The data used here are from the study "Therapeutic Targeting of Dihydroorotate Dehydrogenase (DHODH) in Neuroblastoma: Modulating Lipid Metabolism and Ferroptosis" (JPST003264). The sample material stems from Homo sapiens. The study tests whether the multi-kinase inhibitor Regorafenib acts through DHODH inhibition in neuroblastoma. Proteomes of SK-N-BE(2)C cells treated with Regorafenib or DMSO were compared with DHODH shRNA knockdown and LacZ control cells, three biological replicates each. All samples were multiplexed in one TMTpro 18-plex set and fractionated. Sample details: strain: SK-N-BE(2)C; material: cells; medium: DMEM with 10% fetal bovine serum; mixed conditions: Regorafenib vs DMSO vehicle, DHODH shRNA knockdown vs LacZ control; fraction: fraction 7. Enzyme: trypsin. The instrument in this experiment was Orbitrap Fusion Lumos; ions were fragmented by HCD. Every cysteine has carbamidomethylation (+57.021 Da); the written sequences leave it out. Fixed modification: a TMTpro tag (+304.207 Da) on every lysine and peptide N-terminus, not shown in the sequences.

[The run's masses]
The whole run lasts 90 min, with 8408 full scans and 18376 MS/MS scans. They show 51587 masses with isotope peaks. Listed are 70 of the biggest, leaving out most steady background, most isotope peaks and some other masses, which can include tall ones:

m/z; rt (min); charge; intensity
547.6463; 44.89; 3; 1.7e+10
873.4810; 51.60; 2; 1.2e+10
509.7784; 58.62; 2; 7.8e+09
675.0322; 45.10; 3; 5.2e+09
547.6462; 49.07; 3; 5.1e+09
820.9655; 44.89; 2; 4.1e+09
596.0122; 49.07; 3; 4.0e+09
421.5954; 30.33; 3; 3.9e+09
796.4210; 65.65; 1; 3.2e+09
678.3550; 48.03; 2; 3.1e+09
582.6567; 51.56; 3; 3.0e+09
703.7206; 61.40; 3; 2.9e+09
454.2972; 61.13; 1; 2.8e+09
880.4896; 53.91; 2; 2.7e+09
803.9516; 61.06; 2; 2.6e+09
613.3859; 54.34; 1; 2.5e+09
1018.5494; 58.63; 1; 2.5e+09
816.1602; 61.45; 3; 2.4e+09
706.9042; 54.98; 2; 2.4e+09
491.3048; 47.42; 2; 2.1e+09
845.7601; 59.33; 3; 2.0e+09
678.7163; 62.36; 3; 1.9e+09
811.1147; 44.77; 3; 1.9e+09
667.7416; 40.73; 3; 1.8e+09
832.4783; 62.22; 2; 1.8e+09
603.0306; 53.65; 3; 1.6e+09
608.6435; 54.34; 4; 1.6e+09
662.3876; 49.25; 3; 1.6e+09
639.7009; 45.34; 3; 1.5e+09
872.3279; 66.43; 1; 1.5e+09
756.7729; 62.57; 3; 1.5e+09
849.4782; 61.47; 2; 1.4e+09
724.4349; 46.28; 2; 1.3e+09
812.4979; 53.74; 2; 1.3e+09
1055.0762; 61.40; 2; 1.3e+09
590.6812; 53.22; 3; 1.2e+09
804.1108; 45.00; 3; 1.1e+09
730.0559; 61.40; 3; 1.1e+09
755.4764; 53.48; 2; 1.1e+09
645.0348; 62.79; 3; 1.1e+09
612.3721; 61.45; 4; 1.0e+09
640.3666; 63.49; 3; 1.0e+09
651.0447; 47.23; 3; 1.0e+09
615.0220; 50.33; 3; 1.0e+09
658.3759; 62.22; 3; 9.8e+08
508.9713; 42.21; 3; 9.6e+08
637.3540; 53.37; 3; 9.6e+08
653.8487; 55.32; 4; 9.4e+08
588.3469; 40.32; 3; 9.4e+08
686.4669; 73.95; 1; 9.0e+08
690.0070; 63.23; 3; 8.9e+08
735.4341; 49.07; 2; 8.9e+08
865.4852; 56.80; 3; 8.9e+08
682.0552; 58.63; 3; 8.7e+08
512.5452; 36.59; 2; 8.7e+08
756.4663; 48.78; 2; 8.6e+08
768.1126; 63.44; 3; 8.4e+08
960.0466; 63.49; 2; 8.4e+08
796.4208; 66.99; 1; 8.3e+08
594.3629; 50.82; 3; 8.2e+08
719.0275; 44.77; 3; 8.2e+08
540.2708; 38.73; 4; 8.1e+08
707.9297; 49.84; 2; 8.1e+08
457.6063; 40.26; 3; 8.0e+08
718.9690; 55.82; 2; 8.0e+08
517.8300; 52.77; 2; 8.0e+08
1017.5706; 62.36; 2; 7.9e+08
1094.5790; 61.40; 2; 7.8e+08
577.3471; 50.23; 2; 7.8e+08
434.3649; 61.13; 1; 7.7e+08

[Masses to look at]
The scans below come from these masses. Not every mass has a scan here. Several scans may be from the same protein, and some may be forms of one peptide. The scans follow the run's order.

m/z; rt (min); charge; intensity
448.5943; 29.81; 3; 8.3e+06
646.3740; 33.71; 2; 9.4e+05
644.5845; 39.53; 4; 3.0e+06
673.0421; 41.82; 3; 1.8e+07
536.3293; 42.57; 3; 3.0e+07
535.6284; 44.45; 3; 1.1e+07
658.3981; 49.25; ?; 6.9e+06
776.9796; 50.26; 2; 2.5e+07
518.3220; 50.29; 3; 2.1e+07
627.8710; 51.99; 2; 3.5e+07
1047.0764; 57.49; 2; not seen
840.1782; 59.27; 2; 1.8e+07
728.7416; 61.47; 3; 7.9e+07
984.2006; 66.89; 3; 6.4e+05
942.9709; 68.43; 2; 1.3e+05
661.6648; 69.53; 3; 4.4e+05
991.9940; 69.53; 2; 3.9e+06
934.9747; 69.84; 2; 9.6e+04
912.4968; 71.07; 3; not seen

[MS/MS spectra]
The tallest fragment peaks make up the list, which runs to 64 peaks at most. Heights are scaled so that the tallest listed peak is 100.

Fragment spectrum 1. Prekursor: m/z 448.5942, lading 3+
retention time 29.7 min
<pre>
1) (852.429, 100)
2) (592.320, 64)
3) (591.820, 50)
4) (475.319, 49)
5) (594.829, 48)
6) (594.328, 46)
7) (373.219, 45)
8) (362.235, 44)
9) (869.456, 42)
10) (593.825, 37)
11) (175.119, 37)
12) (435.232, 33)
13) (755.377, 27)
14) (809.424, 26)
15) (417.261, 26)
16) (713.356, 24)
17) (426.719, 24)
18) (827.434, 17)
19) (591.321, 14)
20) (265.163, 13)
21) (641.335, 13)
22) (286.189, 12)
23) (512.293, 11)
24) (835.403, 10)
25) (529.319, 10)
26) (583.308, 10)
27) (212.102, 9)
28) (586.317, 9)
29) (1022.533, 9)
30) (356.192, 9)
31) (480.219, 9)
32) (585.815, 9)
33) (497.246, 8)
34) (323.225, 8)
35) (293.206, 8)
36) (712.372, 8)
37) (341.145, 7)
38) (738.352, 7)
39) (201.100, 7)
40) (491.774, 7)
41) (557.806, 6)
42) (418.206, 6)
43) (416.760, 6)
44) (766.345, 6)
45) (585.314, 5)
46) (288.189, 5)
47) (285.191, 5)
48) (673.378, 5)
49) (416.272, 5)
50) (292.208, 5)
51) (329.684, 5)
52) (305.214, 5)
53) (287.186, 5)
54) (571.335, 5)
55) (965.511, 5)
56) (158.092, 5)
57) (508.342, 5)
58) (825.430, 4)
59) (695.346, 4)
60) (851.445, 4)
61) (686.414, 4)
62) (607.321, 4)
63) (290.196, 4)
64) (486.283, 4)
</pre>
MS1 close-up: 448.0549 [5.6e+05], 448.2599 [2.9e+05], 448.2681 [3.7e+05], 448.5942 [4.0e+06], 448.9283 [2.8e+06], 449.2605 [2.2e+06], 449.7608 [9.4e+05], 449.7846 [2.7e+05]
Marked peaks:
mz,ion
175.119,y1
373.219,y3
529.319,y4
265.163,y4^2
329.684,y5^2
869.456,y7
435.232,y7^2
491.774,y8^2
362.235,b1
475.319,b2
686.414,b4
486.283,b6^2
158.092,y1-NH3
356.192,y3-NH3
512.293,y4-NH3
641.335,y5-NH3
755.377,y6-NH3
851.445,y7-H2O
852.429,y7-NH3
426.719,y7-NH3^2
965.511,y8-NH3
212.102,internal PN
341.145,internal PNE
497.246,internal PNER
695.346,internal PNERPT
305.214,tag ion
Candidate: GIPNERPTR
Estimated confidence: 99%
Next best: none
Source protein: Enhancer of mRNA-decapping protein 3 (EDC3, Q96F86)

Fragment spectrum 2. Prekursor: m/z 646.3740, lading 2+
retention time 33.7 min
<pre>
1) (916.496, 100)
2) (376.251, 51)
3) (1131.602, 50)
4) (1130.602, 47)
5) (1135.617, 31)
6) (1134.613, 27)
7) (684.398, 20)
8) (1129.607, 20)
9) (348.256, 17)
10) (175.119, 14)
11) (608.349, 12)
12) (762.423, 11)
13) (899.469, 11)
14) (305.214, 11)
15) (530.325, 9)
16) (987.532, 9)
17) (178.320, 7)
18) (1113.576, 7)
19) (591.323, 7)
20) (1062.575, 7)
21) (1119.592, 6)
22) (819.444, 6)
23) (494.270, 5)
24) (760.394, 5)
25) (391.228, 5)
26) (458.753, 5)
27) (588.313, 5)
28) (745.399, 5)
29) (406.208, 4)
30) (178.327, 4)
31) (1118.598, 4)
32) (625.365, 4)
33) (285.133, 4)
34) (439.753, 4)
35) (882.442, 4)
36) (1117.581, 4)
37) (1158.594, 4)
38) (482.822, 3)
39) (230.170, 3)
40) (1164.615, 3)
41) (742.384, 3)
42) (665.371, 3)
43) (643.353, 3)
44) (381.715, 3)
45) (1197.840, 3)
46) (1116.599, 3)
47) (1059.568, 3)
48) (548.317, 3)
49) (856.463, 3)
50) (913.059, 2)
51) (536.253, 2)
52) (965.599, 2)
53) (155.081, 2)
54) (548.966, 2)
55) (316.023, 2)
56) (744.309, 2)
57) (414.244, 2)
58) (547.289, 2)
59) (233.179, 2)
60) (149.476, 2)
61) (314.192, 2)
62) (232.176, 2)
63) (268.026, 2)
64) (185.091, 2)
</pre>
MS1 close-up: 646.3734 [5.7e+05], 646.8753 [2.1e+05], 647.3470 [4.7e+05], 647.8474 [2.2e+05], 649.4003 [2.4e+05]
Marked peaks:
mz,ion
175.119,y1
414.244,y4
608.349,y6
665.371,y7
762.423,y8
381.715,y8^2
819.444,y9
916.496,y10
458.753,y10^2
376.251,b1
530.325,b3
684.398,b5
494.270,y5-NH3
591.323,y6-NH3
745.399,y8-NH3
899.469,y10-NH3
348.256,a1
155.081,internal PG
406.208,internal PGPGP
305.214,tag ion
Candidate: APGPGPPPAAR
Estimated confidence: 99%
Next best: none
Source protein: Phosphatidylinositol 3-kinase regulatory subunit beta (PIK3R2, O00459)

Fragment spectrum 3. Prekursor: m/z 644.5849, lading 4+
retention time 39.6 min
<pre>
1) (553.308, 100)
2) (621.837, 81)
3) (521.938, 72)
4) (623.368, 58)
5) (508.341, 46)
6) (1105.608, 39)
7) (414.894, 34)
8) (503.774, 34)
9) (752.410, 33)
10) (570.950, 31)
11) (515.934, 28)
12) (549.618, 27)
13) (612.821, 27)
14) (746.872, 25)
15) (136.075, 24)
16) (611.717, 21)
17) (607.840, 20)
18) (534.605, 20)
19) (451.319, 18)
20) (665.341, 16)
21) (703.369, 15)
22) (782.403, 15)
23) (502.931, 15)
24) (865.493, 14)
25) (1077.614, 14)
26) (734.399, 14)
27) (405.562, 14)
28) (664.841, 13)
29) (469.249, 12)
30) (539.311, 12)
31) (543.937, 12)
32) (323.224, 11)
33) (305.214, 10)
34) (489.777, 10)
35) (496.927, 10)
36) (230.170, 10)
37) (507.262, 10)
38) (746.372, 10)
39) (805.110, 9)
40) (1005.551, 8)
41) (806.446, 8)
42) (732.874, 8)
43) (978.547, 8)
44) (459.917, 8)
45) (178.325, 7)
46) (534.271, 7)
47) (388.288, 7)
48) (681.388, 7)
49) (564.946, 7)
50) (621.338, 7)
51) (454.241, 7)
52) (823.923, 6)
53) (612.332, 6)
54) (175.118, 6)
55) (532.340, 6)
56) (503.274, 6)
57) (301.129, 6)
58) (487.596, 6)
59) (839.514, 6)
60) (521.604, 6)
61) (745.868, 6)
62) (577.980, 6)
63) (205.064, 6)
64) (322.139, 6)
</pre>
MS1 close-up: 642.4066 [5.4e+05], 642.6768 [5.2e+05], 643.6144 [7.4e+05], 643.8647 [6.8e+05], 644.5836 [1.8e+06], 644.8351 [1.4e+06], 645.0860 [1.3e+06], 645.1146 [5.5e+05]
Marked peaks:
mz,ion
451.319,y1
508.341,y2
623.368,y3
752.410,y4
865.493,y5
454.241,b5^2
503.774,b6^2
1105.608,b7
553.308,b7^2
621.837,b8^2
414.894,b8^3
703.369,b9^2
469.249,b9^3
502.931,b10^3
782.403,b11^2
521.938,b11^3
570.950,b12^3
734.399,y4-H2O
1005.551,y7-CH4SO
1077.614,a7
205.064,internal GM[Oxidation]
301.129,internal HY
322.139,internal YTG
136.075,imm Y
305.214,tag ion
Candidate: RGQTCVVHYTGM[Oxidation]LEDGK
Estimated confidence: 99%
Next best: none
Source protein: Peptidyl-prolyl cis-trans isomerase FKBP1A (FKBP1A, P62942)

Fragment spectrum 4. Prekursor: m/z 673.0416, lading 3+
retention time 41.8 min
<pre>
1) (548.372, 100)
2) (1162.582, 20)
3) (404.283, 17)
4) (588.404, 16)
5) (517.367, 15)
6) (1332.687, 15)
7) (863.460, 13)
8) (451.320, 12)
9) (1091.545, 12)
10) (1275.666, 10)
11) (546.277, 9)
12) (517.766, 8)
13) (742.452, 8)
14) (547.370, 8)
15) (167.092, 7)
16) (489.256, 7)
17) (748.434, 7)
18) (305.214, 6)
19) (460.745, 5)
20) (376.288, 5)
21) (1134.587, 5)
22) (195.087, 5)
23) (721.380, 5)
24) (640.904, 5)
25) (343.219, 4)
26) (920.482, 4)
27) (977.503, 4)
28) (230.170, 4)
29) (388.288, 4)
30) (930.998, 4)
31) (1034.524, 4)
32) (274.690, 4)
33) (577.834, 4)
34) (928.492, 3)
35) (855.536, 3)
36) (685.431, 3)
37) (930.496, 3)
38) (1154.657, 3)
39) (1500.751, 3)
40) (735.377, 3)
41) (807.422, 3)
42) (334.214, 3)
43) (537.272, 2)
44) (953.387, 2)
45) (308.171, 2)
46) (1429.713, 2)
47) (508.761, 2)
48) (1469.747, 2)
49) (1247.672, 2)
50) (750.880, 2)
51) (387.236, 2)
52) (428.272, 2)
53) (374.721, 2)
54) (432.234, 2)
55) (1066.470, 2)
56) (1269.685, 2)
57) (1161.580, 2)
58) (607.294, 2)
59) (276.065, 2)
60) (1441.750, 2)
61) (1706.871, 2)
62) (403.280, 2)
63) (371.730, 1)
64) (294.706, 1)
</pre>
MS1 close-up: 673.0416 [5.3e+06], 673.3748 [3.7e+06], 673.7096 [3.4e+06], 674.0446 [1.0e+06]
Marked peaks:
mz,ion
451.320,y1
548.372,y2
274.690,y2^2
685.431,y3
343.219,y3^2
742.452,y4
371.730,y4^2
855.536,y5
428.272,y5^2
1154.657,y10
577.834,y10^2
1269.685,y11
1429.713,y12
1500.751,y13
750.880,y13^2
807.422,y14^2
404.283,b1
517.367,b2
588.404,b3
748.434,b4
863.460,b5
920.482,b6
977.503,b7
1034.524,b8
1091.545,b9
1162.582,b10
1275.666,b11
1332.687,b12
1469.747,b13
735.377,b13^2
376.288,a1
1134.587,a10
1247.672,a11
1441.750,a13
167.092,internal GH-CO
195.087,internal GH
276.065,internal CD
308.171,internal LGH
305.214,tag ion
Candidate: VIACDGGGGALGHPK
Estimated confidence: 99%
Next best: none
Source protein: NADH dehydrogenase [ubiquinone] iron-sulfur protein 6, mitochondrial (NDUFS6, O75380)

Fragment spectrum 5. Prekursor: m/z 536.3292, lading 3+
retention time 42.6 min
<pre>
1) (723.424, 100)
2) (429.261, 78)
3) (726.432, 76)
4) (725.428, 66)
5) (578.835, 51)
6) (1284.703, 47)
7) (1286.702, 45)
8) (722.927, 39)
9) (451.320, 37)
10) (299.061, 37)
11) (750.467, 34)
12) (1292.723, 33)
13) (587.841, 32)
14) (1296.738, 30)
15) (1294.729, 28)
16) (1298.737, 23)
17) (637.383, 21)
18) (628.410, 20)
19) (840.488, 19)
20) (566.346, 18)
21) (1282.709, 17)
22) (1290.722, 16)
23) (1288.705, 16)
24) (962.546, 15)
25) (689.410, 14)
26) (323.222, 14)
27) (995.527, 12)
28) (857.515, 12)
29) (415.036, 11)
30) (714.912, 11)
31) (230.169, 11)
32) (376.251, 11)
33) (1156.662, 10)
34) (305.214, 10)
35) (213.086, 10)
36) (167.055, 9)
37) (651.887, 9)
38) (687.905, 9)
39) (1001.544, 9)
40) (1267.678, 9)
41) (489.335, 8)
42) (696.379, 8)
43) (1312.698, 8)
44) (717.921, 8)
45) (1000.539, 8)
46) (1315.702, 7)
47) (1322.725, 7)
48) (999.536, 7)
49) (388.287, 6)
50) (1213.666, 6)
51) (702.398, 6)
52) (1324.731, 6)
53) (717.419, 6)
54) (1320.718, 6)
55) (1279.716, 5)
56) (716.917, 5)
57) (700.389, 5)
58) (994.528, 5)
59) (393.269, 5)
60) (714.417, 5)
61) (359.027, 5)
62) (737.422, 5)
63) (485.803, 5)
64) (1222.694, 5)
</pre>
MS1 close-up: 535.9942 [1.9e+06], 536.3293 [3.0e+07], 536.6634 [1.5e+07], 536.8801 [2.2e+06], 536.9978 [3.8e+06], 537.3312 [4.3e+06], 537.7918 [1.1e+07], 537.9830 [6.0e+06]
Marked peaks:
mz,ion
451.320,y1
566.346,y2
637.383,y3
750.467,y4
962.546,y6
376.251,b1
489.335,b2
323.222,b3^2
857.515,b5
429.261,b5^2
485.803,b6^2
1156.662,b8
578.835,b8^2
628.410,b3-NH3
840.488,b5-NH3
305.214,tag ion
Candidate: ALRPDLADK
Estimated confidence: 99%
Next best: none
Source protein: 5'(3')-deoxyribonucleotidase, cytosolic type (NT5C, Q8TCD5)

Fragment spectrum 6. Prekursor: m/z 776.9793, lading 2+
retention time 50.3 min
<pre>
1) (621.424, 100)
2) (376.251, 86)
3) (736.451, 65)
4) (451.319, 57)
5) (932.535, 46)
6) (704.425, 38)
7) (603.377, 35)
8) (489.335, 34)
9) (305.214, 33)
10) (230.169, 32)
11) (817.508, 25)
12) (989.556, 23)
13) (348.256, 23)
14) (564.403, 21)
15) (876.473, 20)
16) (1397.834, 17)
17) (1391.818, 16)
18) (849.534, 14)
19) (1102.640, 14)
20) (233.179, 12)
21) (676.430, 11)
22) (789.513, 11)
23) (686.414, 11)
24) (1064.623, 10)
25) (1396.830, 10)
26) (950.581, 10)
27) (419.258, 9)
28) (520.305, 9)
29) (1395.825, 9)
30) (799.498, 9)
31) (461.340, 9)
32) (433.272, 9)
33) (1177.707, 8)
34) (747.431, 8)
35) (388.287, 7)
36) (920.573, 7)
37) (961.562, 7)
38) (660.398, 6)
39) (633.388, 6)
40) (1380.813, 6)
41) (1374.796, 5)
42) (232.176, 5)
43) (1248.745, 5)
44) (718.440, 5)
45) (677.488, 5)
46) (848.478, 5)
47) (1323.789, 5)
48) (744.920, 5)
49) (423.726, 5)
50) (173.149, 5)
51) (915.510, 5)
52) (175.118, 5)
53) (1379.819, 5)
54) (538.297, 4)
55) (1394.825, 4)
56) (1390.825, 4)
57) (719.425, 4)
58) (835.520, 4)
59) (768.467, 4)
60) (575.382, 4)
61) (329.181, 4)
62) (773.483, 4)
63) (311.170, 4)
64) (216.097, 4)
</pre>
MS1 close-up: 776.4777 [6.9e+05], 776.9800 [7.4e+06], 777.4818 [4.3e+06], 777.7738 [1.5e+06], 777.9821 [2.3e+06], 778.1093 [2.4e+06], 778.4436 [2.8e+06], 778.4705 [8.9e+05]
Marked peaks:
mz,ion
451.319,y1
564.403,y2
677.488,y3
920.573,y5
419.258,b1
520.305,b2
633.388,b3
747.431,b4
876.473,b5
989.556,b6
1102.640,b7
848.478,a5
961.562,a6
768.467,precursor-NH3^2
305.214,tag ion
Candidate: NTINEIIK
Estimated confidence: 99%
Next best: none
Source protein: Lysophosphatidylcholine acyltransferase 2 (LPCAT2, Q7L5N7)

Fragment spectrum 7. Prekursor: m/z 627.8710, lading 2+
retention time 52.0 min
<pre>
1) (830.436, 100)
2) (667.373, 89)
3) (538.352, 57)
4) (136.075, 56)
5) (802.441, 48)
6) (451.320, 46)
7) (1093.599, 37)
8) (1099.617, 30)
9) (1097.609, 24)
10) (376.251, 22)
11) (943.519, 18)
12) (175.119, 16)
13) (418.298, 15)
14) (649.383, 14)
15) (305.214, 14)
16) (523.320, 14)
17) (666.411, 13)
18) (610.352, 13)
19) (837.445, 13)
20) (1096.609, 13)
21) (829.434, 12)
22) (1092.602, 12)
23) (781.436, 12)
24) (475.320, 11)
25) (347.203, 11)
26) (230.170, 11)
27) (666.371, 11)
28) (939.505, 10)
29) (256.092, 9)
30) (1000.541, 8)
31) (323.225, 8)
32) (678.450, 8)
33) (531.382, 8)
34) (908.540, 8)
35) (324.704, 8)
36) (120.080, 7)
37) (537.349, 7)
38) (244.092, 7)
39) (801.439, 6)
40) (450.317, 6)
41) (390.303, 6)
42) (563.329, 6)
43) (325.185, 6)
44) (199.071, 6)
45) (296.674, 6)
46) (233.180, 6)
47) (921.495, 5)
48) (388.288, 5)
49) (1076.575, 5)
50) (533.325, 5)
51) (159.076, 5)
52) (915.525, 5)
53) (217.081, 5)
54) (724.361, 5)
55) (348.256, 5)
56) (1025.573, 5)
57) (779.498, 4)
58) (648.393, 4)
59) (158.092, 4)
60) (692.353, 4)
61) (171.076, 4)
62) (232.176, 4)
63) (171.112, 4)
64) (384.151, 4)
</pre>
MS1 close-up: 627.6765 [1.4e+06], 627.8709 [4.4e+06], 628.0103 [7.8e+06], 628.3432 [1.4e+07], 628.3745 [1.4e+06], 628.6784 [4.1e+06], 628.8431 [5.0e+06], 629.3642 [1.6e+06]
Marked peaks:
mz,ion
175.119,y1
347.203,y3
724.361,y6
837.445,y7
418.298,b1
531.382,b2
678.450,b3
779.498,b4
908.540,b5
158.092,y1-NH3
390.303,a1
120.080,imm F
305.214,tag ion
Candidate: ILFTEATR
Estimated confidence: 90%
Next best: none
Source protein: 26S proteasome non-ATPase regulatory subunit 8 (PSMD8, P48556)

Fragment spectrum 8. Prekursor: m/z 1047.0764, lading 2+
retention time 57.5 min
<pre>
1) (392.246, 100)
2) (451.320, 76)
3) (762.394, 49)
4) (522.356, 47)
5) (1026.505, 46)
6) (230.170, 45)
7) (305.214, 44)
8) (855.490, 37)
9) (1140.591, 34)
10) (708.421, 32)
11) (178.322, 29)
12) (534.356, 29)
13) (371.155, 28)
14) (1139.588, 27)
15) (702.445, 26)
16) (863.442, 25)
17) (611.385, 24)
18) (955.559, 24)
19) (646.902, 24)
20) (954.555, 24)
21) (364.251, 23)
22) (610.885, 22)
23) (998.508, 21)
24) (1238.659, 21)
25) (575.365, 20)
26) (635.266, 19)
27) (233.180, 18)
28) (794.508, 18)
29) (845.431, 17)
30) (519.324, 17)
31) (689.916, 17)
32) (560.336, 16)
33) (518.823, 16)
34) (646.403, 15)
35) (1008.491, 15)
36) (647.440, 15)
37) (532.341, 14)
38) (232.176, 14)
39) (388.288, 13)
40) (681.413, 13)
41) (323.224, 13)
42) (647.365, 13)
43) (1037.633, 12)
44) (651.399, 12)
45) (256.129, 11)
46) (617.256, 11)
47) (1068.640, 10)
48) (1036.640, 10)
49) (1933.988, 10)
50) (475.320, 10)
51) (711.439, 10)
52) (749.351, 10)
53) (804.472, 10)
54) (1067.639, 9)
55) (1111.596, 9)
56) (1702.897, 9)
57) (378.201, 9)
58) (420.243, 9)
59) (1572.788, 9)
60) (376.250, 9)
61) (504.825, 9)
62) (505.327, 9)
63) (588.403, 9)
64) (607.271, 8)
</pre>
Marked peaks:
mz,ion
451.320,y1
522.356,y2
651.399,y3
708.421,y4
855.490,y5
954.555,y6
1067.639,y7
392.246,b1
560.336,b3
647.365,b4
762.394,b5
863.442,b6
1026.505,b7
1139.588,b8
1238.659,b9
505.327,y2-NH3
845.431,b6-H2O
1008.491,b7-H2O
364.251,a1
532.341,a3
998.508,a7
1111.596,a8
256.129,internal PAS
371.155,internal PASD
378.201,internal TYI
635.266,internal PASDTY
305.214,tag ion
955.559,y6 iso1
1068.640,y7 iso1
1140.591,b8 iso1
Candidate: SPASDTYIVFGEAK
Estimated confidence: 99%
Next best: none
Source protein: Nascent polypeptide-associated complex subunit alpha (NACA, Q13765)

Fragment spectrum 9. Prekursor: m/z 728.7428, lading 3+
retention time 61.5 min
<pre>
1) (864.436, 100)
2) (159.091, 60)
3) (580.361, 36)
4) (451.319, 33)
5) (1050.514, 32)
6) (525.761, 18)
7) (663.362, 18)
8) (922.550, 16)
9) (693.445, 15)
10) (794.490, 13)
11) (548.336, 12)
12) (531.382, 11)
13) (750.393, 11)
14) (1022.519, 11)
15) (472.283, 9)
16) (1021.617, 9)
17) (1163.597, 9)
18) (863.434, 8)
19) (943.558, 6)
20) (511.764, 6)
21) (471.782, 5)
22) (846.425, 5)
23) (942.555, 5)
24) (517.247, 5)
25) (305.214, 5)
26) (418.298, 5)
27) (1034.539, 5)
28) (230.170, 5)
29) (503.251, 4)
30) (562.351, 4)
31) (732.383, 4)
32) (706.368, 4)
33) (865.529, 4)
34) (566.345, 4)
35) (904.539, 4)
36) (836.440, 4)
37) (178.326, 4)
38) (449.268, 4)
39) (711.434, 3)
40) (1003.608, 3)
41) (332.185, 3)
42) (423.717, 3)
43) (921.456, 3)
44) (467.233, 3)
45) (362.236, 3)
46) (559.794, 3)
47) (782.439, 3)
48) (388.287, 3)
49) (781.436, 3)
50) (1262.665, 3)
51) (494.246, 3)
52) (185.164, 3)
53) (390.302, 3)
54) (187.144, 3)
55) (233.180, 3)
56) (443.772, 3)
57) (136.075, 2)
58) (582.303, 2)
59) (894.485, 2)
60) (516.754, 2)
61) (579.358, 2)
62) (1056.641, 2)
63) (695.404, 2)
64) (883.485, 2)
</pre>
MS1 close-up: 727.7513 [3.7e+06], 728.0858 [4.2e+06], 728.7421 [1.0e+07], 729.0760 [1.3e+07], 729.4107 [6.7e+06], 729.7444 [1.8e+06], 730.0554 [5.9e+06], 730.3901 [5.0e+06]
Marked peaks:
mz,ion
451.319,y1
580.361,y2
693.445,y3
794.490,y4
865.529,y5
922.550,y6
1021.617,y7
362.236,b1
449.268,b2
548.336,b3
663.362,b4
750.393,b5
864.436,b6
1050.514,b7
1163.597,b8
1262.665,b9
562.351,y2-H2O
904.539,y6-H2O
1003.608,y7-H2O
732.383,b5-H2O
846.425,b6-H2O
836.440,a6
1022.519,a7
159.091,imm W
305.214,tag ion
Candidate: GSVDSNWIVGATLEK
Estimated confidence: 99%
Next best: none
Source protein: Mitochondrial import receptor subunit TOM40 homolog (TOMM40, O96008)

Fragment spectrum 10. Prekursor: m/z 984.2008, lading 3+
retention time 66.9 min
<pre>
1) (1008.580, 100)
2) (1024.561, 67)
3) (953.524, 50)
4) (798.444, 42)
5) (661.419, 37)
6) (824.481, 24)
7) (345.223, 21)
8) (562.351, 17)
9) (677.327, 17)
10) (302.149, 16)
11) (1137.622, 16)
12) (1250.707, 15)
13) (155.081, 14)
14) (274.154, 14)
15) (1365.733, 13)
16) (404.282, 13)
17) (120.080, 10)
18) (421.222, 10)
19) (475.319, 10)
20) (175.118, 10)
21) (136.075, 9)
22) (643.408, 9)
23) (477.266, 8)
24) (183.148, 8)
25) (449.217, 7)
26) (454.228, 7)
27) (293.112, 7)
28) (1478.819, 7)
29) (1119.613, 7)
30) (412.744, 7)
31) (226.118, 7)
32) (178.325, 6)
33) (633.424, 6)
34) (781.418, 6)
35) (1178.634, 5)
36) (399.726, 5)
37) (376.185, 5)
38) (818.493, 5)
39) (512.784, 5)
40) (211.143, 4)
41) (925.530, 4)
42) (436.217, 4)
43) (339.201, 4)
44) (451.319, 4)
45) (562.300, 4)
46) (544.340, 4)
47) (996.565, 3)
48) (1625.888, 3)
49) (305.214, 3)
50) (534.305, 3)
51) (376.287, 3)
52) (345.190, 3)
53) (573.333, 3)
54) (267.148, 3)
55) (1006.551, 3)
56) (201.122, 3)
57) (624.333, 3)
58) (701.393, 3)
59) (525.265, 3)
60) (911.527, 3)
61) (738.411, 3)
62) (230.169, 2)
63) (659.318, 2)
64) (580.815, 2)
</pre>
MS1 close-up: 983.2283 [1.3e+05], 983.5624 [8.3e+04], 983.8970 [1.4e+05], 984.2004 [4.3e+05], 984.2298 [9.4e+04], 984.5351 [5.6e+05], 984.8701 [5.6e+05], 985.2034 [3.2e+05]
Marked peaks:
mz,ion
175.118,y1
345.223,y3
573.333,y5
701.393,y7
798.444,y8
399.726,y8^2
911.527,y9
1008.580,y10
1137.622,y11
1250.707,y12
1365.733,y13
1478.819,y14
1625.888,y15
404.282,b1
475.319,b2
562.351,b3
661.419,b4
824.481,b5
953.524,b6
1024.561,b7
1178.634,b9
781.418,y8-NH3
1119.613,y11-H2O
544.340,b3-H2O
643.408,b4-H2O
1006.551,b7-H2O
376.287,a1
633.424,a4
925.530,a6
996.565,a7
155.081,internal PG
183.148,internal PI-CO
211.143,internal PI
226.118,internal APG
293.112,internal YE
302.149,internal PGF
339.201,internal IPGA
376.185,internal FLD
449.217,internal PGFF
454.228,internal PGALD
525.265,internal PGALDA
562.300,internal PGFFL
677.327,internal PGFFLD
120.080,imm F
136.075,imm Y
305.214,tag ion
Candidate: VASVYEAPGFFLDLEPIPGALDAVR
Estimated confidence: 99%
Next best: none
Source protein: 5'(3')-deoxyribonucleotidase, cytosolic type (NT5C, Q8TCD5)

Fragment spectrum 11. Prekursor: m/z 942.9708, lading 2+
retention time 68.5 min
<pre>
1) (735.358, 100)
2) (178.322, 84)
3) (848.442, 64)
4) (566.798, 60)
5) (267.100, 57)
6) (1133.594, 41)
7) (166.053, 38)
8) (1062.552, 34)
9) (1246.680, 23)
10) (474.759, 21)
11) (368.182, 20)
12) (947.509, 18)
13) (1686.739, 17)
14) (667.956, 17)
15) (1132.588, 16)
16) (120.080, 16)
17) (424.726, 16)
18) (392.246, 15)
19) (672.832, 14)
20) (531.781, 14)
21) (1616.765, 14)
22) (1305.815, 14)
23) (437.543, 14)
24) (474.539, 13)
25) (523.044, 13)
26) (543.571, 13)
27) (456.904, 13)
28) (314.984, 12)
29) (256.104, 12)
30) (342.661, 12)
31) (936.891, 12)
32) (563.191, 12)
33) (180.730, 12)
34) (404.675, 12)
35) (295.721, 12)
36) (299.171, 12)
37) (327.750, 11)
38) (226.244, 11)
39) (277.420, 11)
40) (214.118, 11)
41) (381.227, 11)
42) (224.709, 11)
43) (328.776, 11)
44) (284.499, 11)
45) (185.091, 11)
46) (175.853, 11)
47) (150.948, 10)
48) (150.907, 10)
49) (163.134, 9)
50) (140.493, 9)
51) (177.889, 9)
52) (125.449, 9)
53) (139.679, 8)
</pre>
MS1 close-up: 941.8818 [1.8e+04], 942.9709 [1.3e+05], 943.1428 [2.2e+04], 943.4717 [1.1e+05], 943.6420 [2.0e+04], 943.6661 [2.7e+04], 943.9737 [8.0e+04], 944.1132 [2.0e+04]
Marked peaks:
mz,ion
166.053,y1
267.100,y2
735.358,b4
848.442,b5
947.509,b6
1132.588,b8
299.171,internal NAI
Candidate: NSNDIVNAIMELTM[Oxidation]
Estimated confidence: 90%
Next best: none
Source protein: Nascent polypeptide-associated complex subunit alpha (NACA, Q13765) (or a close relative)

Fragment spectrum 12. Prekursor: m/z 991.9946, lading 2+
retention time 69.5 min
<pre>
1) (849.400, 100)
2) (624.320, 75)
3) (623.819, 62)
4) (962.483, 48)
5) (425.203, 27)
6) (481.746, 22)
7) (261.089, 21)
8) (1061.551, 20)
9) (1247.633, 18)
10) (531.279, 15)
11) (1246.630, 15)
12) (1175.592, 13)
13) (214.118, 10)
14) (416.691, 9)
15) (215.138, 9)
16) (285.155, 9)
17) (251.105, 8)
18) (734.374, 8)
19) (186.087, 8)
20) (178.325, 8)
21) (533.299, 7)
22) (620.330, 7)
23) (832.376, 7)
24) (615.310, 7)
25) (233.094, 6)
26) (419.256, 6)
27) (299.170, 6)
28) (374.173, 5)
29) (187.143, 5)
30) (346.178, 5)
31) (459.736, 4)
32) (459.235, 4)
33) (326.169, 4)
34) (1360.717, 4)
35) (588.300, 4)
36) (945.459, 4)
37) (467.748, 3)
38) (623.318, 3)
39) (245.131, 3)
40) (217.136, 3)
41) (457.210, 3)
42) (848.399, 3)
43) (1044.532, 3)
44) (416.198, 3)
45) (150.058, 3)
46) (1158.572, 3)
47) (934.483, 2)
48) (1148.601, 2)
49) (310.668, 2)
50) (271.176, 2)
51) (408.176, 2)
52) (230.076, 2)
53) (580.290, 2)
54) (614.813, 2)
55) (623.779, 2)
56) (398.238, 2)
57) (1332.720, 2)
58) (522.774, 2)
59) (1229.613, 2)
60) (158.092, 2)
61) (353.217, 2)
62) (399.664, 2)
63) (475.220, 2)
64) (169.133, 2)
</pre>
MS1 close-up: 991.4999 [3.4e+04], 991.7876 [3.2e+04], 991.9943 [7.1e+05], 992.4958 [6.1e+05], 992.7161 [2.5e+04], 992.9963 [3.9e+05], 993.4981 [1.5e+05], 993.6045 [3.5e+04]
Marked peaks:
mz,ion
150.058,y1
251.105,y2
419.256,b1
533.299,b2
620.330,b3
734.374,b4
849.400,b5
962.483,b6
1061.551,b7
1175.592,b8
1246.630,b9
233.094,y2-H2O
346.178,y3-H2O
475.220,y4-H2O
832.376,b5-NH3
945.459,b6-NH3
1044.532,b7-NH3
1158.572,b8-NH3
1229.613,b9-NH3
934.483,a6
158.092,internal NA-CO
186.087,internal NA
187.143,internal LT-CO
214.118,internal VN
215.138,internal LT
217.136,internal IM-CO
230.076,internal ND
245.131,internal IM
261.089,internal ME
285.155,internal VNA
299.170,internal NAI
374.173,internal IME
398.238,internal IVNA
1247.633,b9 iso1
Candidate: NNSNDIVNAIMELTM
Estimated confidence: 99%
Next best: none
Source protein: Nascent polypeptide-associated complex subunit alpha (NACA, Q13765)

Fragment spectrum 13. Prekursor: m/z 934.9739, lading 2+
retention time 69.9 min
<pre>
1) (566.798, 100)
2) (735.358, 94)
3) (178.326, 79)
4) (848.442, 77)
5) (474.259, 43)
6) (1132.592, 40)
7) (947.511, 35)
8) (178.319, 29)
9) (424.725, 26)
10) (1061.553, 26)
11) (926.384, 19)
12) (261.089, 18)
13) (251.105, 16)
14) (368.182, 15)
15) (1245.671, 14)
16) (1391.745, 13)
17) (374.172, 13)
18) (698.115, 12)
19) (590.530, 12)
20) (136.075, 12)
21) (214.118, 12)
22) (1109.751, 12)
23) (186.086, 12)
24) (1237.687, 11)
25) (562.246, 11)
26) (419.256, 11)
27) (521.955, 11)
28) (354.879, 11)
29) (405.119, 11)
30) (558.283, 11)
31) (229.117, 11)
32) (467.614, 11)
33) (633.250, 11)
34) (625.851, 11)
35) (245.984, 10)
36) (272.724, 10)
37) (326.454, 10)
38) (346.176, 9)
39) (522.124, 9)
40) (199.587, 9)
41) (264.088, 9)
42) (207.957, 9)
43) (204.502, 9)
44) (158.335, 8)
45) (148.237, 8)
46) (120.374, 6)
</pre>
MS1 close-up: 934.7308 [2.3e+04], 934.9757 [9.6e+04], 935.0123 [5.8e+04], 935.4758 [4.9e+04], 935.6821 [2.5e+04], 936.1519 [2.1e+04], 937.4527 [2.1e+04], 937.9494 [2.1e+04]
Against scan 11, this peptide measures about 15.99 Da lighter. The peaks in common include that scan's b4, b5, b6 and b8. Shifted by that mass: scan 11's y2 to 251.105.
Marked peaks:
mz,ion
251.105,y2
419.256,b1
735.358,b4
848.442,b5
947.511,b6
1061.553,b7
1132.592,b8
1245.671,b9
346.176,y3-H2O
374.172,internal IME
Candidate: NSNDIVNAIMELTM
Estimated confidence: 99%
Next best: none
Source protein: Nascent polypeptide-associated complex subunit alpha (NACA, Q13765) (or a close relative)

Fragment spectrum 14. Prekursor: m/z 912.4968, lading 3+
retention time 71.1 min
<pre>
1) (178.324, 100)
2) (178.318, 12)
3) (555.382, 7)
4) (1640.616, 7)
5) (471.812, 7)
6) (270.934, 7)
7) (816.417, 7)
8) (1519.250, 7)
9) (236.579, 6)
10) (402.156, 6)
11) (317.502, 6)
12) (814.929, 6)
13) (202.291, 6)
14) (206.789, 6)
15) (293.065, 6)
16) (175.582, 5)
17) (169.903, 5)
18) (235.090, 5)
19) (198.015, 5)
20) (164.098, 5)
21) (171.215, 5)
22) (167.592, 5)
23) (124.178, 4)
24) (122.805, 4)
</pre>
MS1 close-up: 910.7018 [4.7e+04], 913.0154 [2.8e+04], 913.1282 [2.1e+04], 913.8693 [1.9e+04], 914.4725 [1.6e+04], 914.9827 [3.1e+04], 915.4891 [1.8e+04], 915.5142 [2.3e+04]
Marked peaks: -
Candidate: unidentified

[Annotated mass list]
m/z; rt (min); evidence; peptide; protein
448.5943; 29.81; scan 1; GIPNERPTR; EDC3
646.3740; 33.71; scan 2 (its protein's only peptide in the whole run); APGPGPPPAAR; PIK3R2 (rests on one peptide)
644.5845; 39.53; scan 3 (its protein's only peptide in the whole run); RGQTCVVHYTGM[Oxidation]LEDGK; FKBP1A (rests on one peptide)
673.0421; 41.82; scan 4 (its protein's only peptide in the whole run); VIACDGGGGALGHPK; NDUFS6 (rests on one peptide)
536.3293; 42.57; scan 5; ALRPDLADK; NT5C
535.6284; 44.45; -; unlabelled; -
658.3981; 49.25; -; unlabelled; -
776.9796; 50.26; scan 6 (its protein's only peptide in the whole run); NTINEIIK; LPCAT2 (rests on one peptide)
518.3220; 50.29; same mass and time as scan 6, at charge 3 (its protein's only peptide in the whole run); NTINEIIK; LPCAT2 (rests on one peptide)
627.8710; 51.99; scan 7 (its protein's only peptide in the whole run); ILFTEATR; PSMD8 (rests on one peptide)
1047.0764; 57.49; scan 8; SPASDTYIVFGEAK; NACA
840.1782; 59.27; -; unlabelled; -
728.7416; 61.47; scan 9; GSVDSNWIVGATLEK; TOMM40
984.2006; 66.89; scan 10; VASVYEAPGFFLDLEPIPGALDAVR; NT5C
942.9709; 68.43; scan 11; NSNDIVNAIMELTM[Oxidation]; NACA (or a close relative)
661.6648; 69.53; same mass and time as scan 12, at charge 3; NNSNDIVNAIMELTM; NACA
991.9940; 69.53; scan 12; NNSNDIVNAIMELTM; NACA
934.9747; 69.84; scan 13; NSNDIVNAIMELTM; NACA (or a close relative)
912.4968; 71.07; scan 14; unlabelled; -

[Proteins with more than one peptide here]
- Scans 5 and 10: 2 peptides of 5'(3')-deoxyribonucleotidase, cytosolic type (NT5C, Q8TCD5). These scans cover residues 52-85 of its 201 residues.
- Scans 8, 11, 12 and 13: 3 peptides of Nascent polypeptide-associated complex subunit alpha (NACA, Q13765). These scans cover residues 114-127 and 201-215 of its 215 residues. 1 of the peptides could also come from a close relative.